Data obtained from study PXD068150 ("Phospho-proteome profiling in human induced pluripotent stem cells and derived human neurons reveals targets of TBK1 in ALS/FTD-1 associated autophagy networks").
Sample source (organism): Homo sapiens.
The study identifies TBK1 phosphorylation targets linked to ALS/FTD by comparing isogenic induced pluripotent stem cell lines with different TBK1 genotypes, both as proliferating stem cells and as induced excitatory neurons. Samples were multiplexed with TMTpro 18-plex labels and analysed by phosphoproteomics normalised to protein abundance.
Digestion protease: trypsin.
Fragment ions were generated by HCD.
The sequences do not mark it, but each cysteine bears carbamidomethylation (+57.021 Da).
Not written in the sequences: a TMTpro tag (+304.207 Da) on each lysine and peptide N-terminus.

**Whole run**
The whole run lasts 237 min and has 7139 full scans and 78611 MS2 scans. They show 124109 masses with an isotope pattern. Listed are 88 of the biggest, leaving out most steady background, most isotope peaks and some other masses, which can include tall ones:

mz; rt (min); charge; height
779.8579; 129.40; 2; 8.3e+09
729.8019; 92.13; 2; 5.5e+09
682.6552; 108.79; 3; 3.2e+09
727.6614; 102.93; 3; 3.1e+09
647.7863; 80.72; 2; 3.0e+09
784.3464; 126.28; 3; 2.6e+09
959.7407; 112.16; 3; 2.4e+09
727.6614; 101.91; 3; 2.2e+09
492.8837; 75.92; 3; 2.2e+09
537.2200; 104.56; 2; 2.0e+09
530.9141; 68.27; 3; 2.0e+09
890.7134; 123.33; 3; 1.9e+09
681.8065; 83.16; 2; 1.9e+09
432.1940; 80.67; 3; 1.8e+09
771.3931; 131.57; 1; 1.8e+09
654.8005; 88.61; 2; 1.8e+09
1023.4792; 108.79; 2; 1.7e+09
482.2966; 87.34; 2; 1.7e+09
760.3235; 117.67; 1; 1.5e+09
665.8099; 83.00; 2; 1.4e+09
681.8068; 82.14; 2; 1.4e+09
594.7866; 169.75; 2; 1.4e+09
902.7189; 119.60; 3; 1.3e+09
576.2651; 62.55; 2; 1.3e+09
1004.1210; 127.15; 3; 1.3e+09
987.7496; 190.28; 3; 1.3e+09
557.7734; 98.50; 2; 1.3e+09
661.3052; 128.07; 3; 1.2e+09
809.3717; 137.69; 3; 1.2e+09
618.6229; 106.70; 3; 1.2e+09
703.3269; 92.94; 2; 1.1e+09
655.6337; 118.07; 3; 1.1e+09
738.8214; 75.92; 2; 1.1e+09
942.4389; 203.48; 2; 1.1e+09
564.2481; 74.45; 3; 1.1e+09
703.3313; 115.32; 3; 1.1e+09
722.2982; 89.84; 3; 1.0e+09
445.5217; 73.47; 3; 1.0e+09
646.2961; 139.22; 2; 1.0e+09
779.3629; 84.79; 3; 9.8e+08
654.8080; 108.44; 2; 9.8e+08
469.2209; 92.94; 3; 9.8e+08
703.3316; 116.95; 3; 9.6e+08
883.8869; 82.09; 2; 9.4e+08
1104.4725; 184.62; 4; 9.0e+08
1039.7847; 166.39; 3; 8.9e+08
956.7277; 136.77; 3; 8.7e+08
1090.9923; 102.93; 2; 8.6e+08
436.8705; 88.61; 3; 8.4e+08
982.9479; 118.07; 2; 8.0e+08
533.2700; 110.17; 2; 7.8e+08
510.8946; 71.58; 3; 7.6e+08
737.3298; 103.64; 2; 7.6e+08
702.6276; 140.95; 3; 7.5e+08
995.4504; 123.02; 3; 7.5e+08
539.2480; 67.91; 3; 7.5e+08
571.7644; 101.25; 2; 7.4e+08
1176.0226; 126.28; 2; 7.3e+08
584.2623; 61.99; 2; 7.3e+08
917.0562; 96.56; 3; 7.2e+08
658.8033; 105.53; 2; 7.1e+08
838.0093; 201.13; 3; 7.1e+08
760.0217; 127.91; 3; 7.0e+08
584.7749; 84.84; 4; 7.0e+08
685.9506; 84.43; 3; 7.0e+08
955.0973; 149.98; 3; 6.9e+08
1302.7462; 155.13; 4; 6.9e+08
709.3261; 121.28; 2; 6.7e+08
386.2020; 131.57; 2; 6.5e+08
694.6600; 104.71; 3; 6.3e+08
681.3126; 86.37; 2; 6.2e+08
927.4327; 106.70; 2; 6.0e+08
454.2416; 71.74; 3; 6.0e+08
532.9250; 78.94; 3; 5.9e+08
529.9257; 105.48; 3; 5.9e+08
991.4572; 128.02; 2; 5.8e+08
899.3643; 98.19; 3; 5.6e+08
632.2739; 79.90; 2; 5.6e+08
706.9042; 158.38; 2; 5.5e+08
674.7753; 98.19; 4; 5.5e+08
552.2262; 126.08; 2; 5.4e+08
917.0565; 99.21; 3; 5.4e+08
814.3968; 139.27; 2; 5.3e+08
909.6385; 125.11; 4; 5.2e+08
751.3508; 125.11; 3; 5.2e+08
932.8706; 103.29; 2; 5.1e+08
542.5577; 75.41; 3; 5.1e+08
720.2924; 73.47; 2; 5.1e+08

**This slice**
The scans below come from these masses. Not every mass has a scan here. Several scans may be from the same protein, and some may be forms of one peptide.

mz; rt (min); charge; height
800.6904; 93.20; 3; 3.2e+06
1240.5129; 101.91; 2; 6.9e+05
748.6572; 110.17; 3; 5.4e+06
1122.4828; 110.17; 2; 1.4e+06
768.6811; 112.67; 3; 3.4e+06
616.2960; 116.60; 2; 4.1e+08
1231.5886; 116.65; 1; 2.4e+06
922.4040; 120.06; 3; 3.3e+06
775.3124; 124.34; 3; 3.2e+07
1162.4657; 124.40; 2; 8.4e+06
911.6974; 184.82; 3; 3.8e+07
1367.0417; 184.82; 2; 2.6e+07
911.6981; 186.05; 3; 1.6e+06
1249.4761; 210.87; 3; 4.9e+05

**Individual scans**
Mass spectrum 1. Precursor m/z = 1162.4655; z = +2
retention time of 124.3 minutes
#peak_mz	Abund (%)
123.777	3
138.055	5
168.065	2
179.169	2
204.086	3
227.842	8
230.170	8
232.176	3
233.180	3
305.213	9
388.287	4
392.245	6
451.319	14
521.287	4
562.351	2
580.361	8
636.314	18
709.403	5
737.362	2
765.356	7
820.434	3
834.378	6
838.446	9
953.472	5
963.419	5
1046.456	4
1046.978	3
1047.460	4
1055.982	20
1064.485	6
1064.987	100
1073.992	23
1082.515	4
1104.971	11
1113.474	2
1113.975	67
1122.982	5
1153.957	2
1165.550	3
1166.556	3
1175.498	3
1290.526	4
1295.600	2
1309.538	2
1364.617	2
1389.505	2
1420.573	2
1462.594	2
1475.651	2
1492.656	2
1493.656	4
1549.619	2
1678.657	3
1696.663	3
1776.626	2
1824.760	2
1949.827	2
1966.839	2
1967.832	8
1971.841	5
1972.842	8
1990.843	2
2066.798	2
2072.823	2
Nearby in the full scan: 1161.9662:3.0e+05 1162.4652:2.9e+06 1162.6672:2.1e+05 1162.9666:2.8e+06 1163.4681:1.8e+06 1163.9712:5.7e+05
Annotated peaks:
- y1 +K, 451.32
- y2 +E, 580.36
- y3 +E, 709.40
- y4 +E, 838.45
- y5 +D, 953.47
- y6 +E, 1082.52
- b1 +S, 392.25
- b2 +E, 521.29
- b3 +D, 636.31
- b4 +E, 765.36
- y2-H2O, 562.35
- y4-H2O, 820.43
- y7-H3PO4, 1165.55
- b5-H3PO4, 834.38
- b6-H3PO4, 963.42
- a4, 737.36
- prec-H3PO4 2+, 1113.47
- prec-NH3 2+, 1153.96
- intact tag, 305.21
- y7-H3PO4 isotope, 1166.56
ID: SEDES(+79.97)ET(+79.97)EDEEEK (0.99)
From: DNA replication licensing factor MCM3 (MCM3, P25205)

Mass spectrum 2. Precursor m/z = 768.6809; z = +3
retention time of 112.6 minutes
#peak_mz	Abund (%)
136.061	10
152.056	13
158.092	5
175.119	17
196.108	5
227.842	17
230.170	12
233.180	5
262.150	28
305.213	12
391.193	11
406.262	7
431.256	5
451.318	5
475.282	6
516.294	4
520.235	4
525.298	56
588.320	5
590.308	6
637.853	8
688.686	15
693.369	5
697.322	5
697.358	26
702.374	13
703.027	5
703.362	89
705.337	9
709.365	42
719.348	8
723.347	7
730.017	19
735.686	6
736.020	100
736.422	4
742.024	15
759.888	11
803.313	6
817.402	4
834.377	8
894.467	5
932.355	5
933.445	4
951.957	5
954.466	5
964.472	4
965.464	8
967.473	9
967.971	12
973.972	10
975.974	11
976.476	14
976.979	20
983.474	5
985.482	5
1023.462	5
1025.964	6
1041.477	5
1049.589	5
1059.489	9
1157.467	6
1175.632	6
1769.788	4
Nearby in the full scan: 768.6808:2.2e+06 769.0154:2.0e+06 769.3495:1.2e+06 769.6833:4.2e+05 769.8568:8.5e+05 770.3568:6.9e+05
Annotated peaks:
- y1 +R, 175.12
- y2 +S, 262.15
- y3 +E, 391.19
- y4 +E, 520.24
- y6 +PK, 1049.59
- y6 2+, 525.30
- b1 +T, 406.26
- b4 +S(+79.97)DD, 803.31
- b5 +E, 932.36
- y1-NH3, 158.09
- y6-H2O 2+, 516.29
- y8-H3PO4, 1175.63
- y8-H3PO4 2+, 588.32
- y9-H3PO4 2+, 637.85
- y10-H3PO4 2+, 702.37
- y11-H3PO4 2+, 759.89
- y12-H3PO4 2+, 817.40
- b2-H3PO4, 475.28
- b3-H3PO4, 590.31
- b4-H3PO4, 705.34
- b5-H3PO4, 834.38
- b6-H3PO4, 933.45
- b8-H3PO4, 1157.47
- prec-H3PO4 3+, 736.02
- int S(+79.97)PK, 697.36
- intact tag, 305.21
ID: TS(+79.97)DDEVGS(+79.97)PKEESR (0.98)
From: Aftiphilin (AFTPH, Q6ULP2)

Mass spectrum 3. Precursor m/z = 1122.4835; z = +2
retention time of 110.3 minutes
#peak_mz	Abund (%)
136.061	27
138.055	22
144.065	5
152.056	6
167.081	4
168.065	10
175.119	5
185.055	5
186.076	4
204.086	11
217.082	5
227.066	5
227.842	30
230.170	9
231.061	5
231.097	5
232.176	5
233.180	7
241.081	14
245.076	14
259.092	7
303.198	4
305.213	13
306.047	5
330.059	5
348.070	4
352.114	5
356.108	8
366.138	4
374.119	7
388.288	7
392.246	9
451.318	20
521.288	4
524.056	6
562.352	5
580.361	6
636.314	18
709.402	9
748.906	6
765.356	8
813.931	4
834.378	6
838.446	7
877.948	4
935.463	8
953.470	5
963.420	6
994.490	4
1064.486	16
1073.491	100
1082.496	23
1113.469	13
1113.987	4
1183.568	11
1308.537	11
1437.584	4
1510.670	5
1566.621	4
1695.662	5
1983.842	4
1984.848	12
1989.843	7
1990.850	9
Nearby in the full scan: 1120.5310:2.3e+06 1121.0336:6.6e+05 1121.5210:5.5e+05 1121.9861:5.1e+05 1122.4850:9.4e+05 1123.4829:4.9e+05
Compared with scan 1, the neutral mass is about 79.96 Da lighter. The peaks in common include scan 1's b2, b3, b4, y1, y2, y3, y4 and y5.
Annotated peaks:
- y1 +K, 451.32
- y2 +E, 580.36
- y3 +E, 709.40
- y4 +E, 838.45
- y5 +D, 953.47
- y7 +TE, 1183.57
- b1 +S, 392.25
- b2 +E, 521.29
- b3 +D, 636.31
- b4 +E, 765.36
- y2-H2O, 562.35
- y5-H2O, 935.46
- y10-H3PO4, 1510.67
- b5-H3PO4, 834.38
- b6-H3PO4, 963.42
- b9-H3PO4, 1308.54
- b10-H3PO4, 1437.58
- b11-H3PO4, 1566.62
- b12-H3PO4, 1695.66
- prec-H3PO4 2+, 1073.49
- prec-H2O 2+, 1113.47
- int ED-CO, 217.08
- int ED-H2O, 227.07
- int ET, 231.10
- int EE-H2O, 241.08
- int ED, 245.08
- int EE, 259.09
- int EDE-H2O, 356.11
- int EDE, 374.12
- intact tag, 305.21
ID: SEDES(+79.97)ETEDEEEK (0.98)
From: DNA replication licensing factor MCM3 (MCM3, P25205)

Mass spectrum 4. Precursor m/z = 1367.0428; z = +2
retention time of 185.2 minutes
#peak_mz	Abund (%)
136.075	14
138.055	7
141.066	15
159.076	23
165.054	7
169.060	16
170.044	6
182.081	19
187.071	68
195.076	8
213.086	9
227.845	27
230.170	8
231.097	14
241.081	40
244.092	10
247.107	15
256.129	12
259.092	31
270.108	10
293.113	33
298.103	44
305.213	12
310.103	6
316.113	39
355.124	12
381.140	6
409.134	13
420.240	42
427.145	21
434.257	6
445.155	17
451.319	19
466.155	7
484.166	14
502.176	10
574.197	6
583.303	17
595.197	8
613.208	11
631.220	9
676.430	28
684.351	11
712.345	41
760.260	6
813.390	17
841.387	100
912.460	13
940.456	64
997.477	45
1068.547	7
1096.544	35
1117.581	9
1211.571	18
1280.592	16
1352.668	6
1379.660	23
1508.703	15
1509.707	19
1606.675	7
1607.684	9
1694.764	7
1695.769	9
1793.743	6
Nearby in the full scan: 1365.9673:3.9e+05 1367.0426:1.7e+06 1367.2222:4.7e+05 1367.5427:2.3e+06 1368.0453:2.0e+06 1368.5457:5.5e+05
Annotated peaks:
- y1 +Y, 182.08
- b1 +D, 420.24
- b2 +Y, 583.30
- b3 +E, 712.35
- b4 +E, 841.39
- b5 +V, 940.46
- b6 +G, 997.48
- b7 +V, 1096.54
- b8 +D, 1211.57
- b11 +S(+79.97)VE, 1606.68
- y2-H2O, 293.11
- b9-H3PO4, 1280.59
- b10-H3PO4, 1379.66
- b11-H3PO4, 1508.70
- b13-H3PO4, 1694.76
- a3, 684.35
- a4, 813.39
- a5, 912.46
- a7, 1068.55
- int EG-CO, 159.08
- int EG-H2O, 169.06
- int EG, 187.07
- int EE-CO, 231.10
- int EE-H2O, 241.08
- int GEG, 244.09
- int EE, 259.09
- int EGE-H2O, 298.10
- int EGE, 316.11
- int EGEE, 445.16
- immonium Y, 136.08
- intact tag, 305.21
- b11-H3PO4 isotope, 1509.71
- b11 isotope, 1607.68
- b13-H3PO4 isotope, 1695.77
ID: DYEEVGVDS(+79.97)VEGEGEEEGEEY (0.99)
From: Tubulin alpha-1A chain (TUBA1A, Q71U36) (or a close relative)

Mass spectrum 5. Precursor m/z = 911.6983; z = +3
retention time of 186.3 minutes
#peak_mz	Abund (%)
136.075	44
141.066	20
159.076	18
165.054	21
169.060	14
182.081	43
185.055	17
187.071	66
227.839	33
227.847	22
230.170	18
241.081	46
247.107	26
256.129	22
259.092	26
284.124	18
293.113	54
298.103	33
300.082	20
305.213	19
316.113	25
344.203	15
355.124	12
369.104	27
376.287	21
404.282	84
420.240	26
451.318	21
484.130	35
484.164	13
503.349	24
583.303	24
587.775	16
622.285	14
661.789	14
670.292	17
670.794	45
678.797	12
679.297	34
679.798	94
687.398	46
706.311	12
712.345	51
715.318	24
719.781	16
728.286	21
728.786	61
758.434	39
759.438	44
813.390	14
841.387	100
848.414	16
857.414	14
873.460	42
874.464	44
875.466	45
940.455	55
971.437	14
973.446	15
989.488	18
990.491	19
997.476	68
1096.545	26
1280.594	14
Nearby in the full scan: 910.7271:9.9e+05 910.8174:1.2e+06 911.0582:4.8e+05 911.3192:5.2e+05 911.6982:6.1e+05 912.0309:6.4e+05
Same neutral mass as scan 4, at another charge. Shared peaks include scan 4's b1, b2, b3, b4, b5, b6, b7 and y1.
Annotated peaks:
- y1 +Y, 182.08
- b1 +D, 420.24
- b2 +Y, 583.30
- b3 +E, 712.35
- b4 +E, 841.39
- b5 +V, 940.46
- b6 +G, 997.48
- b7 +V, 1096.55
- y2-H2O, 293.11
- b9-H3PO4, 1280.59
- a4, 813.39
- int EGE-H2O, 298.10
- int EGE, 316.11
- immonium Y, 136.08
- intact tag, 305.21
ID: DYEEVGVDS(+79.97)VEGEGEEEGEEY (0.90)
From: Tubulin alpha-1A chain (TUBA1A, Q71U36) (or a close relative)

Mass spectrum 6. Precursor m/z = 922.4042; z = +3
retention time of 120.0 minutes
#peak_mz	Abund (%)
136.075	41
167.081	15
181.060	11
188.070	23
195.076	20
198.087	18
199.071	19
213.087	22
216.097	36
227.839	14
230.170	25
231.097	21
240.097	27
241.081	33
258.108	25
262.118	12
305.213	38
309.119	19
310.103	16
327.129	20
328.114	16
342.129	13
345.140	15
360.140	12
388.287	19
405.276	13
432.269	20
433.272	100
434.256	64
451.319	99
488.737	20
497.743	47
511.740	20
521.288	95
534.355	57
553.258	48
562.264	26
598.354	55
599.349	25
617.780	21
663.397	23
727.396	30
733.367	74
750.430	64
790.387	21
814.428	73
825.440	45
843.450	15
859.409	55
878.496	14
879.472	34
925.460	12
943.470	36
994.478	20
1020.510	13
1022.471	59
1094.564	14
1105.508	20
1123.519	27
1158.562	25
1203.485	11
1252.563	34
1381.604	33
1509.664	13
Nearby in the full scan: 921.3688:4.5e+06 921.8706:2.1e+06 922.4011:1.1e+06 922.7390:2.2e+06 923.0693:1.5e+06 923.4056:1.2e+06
Annotated peaks:
- y1 +K, 451.32
- y2 +M(+15.99), 598.35
- y3 +E, 727.40
- y4 +S, 814.43
- y5 +E, 943.47
- y7 +SQ, 1158.56
- b1 +E, 434.26
- b2 +S, 521.29
- b4 +PD, 733.37
- b5 +G, 790.39
- y2-CH4SO, 534.36
- y3-CH4SO, 663.40
- y4-CH4SO, 750.43
- y5-CH4SO, 879.47
- y5-H2O, 925.46
- y7-CH4SO, 1094.56
- b6-H3PO4, 859.41
- b7-H3PO4, 1022.47
- b8-H3PO4, 1123.52
- b8-H2O, 1203.49
- b9-H3PO4, 1252.56
- b10-H3PO4, 1381.60
- b11-H3PO4, 1509.66
- int QS-H2O, 198.09
- int PD, 213.09
- int QS, 216.10
- int TE, 231.10
- int EQ-H2O, 240.10
- int EQ, 258.11
- int EQS-H2O, 327.13
- int TEE-H2O, 342.13
- int EQS, 345.14
- int TEE, 360.14
- immonium Y, 136.08
- intact tag, 305.21
ID: ESPDGS(+79.97)YTEEQSQESEM(+15.99)K (0.99)
From: Formin-binding protein 1 (FNBP1, Q96RU3)

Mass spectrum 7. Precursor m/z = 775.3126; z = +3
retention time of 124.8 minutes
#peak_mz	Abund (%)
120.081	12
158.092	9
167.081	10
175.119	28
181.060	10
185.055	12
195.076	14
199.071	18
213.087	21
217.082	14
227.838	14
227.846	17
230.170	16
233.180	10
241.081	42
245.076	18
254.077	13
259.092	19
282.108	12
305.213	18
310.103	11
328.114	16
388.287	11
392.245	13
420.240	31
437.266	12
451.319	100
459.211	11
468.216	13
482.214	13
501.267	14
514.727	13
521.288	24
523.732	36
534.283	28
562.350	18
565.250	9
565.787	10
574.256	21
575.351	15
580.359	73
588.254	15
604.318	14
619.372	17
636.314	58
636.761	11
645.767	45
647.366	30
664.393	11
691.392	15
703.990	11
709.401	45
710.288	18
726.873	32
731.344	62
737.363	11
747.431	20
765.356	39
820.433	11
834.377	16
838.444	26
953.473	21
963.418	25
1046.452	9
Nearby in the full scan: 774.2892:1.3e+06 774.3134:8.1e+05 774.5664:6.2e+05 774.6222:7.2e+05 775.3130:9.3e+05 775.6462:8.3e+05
The same neutral mass as scan 1, in a different charge state. Recurring here: that scan's b2, b3, b4, y1, y2, y3, y4 and y5.
Annotated peaks:
- y1 +K, 451.32
- y2 +E, 580.36
- y3 +E, 709.40
- y4 +E, 838.44
- y5 +D, 953.47
- b1 +S, 392.25
- b2 +E, 521.29
- b3 +D, 636.31
- b4 +E, 765.36
- y2-H2O, 562.35
- y3-H2O, 691.39
- y4-H2O, 820.43
- b5-H3PO4, 834.38
- b6-H3PO4, 963.42
- a4, 737.36
- intact tag, 305.21
ID: SEDES(+79.97)ET(+79.97)EDEEEK (0.99)
From: DNA replication licensing factor MCM3 (MCM3, P25205)

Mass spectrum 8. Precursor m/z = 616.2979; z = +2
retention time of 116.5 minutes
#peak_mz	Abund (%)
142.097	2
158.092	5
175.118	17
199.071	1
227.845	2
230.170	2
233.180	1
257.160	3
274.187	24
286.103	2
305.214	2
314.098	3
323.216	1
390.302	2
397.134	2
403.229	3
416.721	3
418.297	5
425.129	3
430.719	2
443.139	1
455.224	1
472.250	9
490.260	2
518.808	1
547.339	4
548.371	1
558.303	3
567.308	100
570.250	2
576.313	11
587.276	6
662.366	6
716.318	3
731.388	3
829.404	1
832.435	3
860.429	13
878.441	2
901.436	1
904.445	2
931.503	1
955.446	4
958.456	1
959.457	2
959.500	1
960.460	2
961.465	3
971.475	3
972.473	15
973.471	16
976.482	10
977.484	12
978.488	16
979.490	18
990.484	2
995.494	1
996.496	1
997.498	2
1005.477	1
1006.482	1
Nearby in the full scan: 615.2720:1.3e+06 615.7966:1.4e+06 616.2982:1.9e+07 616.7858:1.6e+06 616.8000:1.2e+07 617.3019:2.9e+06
Annotated peaks:
- y1 +R, 175.12
- y2 +V, 274.19
- y3 +E, 403.23
- b1 +L, 418.30
- b2 +E, 547.34
- b3 +D, 662.37
- y1-NH3, 158.09
- y2-NH3, 257.16
- y4-H3PO4, 472.25
- y5-H3PO4, 587.28
- y6-H3PO4, 716.32
- b4-H3PO4, 731.39
- b5-H3PO4, 860.43
- b6-H3PO4, 959.50
- a1, 390.30
- prec-H3PO4 2+, 567.31
- intact tag, 305.21
ID: LEDS(+79.97)EVR (0.99)
From: Cell cycle and apoptosis regulator protein 2 (CCAR2, Q8N163)

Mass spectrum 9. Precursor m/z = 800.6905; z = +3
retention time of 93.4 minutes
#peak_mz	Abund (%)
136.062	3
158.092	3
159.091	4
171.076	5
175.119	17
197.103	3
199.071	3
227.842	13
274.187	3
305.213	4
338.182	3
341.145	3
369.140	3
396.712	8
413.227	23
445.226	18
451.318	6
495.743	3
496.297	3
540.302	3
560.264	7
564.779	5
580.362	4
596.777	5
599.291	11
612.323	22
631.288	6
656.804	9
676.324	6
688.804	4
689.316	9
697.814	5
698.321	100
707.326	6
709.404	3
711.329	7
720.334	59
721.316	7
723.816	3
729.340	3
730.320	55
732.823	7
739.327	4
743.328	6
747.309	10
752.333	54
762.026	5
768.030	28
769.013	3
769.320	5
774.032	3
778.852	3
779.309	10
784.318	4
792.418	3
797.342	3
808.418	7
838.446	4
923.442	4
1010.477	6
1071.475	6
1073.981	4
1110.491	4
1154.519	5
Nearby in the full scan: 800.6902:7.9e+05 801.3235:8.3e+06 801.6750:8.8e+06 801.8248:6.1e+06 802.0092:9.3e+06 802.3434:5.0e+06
Compared with scan 1, this peptide measures about 76.13 Da heavier. The peaks in common include scan 1's y1, y2, y3 and y4.
Annotated peaks:
- y1 +K, 451.32
- y2 +E, 580.36
- y3 +E, 709.40
- y4 +E, 838.45
- y8 2+, 656.80
- b4, 792.42
- b4 2+, 396.71
- b6-H3PO4 2+, 495.74
- b7-H3PO4 2+, 560.26
- b10-H3PO4 2+, 732.82
- b11-H3PO4 2+, 797.34
- prec-H3PO4 3+, 768.03
- intact tag, 305.21
ID: RSEDES(+79.97)ETEDEEEK (0.90)
From: DNA replication licensing factor MCM3 (MCM3, P25205)

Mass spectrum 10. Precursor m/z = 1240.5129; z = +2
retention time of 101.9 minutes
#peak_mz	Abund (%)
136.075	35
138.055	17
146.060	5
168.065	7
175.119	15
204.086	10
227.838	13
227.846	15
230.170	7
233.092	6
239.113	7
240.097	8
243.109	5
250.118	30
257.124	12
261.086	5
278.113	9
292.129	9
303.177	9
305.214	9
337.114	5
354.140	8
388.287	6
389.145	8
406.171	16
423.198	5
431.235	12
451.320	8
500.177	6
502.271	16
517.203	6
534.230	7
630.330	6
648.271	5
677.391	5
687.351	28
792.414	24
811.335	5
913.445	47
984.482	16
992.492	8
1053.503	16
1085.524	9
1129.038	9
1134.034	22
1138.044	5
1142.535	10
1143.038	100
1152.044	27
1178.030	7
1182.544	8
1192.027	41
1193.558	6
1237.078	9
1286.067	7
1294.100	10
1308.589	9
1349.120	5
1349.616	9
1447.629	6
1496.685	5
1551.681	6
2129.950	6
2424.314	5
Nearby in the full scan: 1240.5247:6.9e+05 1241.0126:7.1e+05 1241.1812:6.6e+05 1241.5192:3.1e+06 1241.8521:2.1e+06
Relative to scan 1, the neutral mass is about 156.09 Da heavier. Shared peaks include scan 1's y1. Moved by the same mass: that scan's b2 to 677.39 (b3 here), b3 to 792.41 (b4 here).
Annotated peaks:
- y1 +K, 451.32
- b3 +RSE, 677.39
- b4 +D, 792.41
- intact tag, 305.21
ID: RSEDES(+79.97)ET(+79.97)EDEEEK (0.60)
From: DNA replication licensing factor MCM3 (MCM3, P25205), if the peptide is right

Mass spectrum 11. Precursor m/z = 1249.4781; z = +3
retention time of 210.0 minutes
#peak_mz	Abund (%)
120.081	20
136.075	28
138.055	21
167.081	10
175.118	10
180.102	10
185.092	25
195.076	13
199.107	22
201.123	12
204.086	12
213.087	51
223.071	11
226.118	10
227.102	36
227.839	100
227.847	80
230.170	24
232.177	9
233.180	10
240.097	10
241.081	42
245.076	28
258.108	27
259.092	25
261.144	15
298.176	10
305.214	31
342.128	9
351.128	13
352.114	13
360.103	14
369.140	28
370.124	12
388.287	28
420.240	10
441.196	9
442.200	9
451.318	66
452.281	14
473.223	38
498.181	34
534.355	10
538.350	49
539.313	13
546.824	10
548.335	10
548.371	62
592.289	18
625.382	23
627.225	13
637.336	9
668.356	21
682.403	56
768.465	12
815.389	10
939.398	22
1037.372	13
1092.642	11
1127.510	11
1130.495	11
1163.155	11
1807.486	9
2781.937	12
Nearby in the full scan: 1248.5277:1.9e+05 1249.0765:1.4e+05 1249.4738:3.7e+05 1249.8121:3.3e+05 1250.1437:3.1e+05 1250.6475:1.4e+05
Annotated peaks:
- y1 +K, 451.32
- y2 +P, 548.37
- b1 +D, 420.24
- b3 +GD, 592.29
- b6 +S(+79.97)YD, 1037.37
- y4-H3PO4, 768.47
- y7-H3PO4, 1092.64
- y7-H3PO4 2+, 546.82
- b6-H3PO4, 939.40
- immonium F, 120.08
- immonium Y, 136.08
- intact tag, 305.21
ID: DGDS(+79.97)YDPYDFS(+79.97)DT(+79.97)EEEM(+15.99)PQVHT(+79.97)PK (0.35); DGDS(+79.97)YDPY(+79.97)DFS(+79.97)DTEEEM(+15.99)PQVHT(+79.97)PK (0.30); DGDS(+79.97)YDPY(+79.97)DFSDT(+79.97)EEEM(+15.99)PQVHT(+79.97)PK (0.20)
Localization is not certain.
From: DNA replication licensing factor MCM3 (MCM3, P25205)

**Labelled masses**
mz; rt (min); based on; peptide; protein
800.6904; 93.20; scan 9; RSEDES(+79.97)ETEDEEEK; MCM3
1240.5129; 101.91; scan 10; RSEDES(+79.97)ET(+79.97)EDEEEK (uncertain); MCM3, if the peptide is right
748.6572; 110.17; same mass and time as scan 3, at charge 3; SEDES(+79.97)ETEDEEEK; MCM3
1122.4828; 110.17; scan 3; SEDES(+79.97)ETEDEEEK; MCM3
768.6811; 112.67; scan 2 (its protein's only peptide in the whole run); TS(+79.97)DDEVGS(+79.97)PKEESR; AFTPH (rests on one peptide)
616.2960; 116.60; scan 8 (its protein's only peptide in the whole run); LEDS(+79.97)EVR; CCAR2 (rests on one peptide)
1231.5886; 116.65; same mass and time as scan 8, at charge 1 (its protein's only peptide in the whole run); LEDS(+79.97)EVR; CCAR2 (rests on one peptide)
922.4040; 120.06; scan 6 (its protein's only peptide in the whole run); ESPDGS(+79.97)YTEEQSQESEM(+15.99)K; FNBP1 (rests on one peptide)
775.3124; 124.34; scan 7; SEDES(+79.97)ET(+79.97)EDEEEK; MCM3
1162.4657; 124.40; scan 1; SEDES(+79.97)ET(+79.97)EDEEEK; MCM3
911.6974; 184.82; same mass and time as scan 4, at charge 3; DYEEVGVDS(+79.97)VEGEGEEEGEEY; TUBA1A (or a close relative)
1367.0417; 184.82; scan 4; DYEEVGVDS(+79.97)VEGEGEEEGEEY; TUBA1A (or a close relative)
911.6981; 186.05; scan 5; DYEEVGVDS(+79.97)VEGEGEEEGEEY; TUBA1A (or a close relative)
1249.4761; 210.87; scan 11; DGDS(+79.97)YDPYDFS(+79.97)DT(+79.97)EEEM(+15.99)PQVHT(+79.97)PK (site uncertain); MCM3

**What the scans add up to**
- Scans 1, 3, 7, 9 and 11: 3 peptides of DNA replication licensing factor MCM3 (MCM3, P25205). These scans cover residues 667-680 and 701-724 of its 808 residues. Scan 10 may belong here too.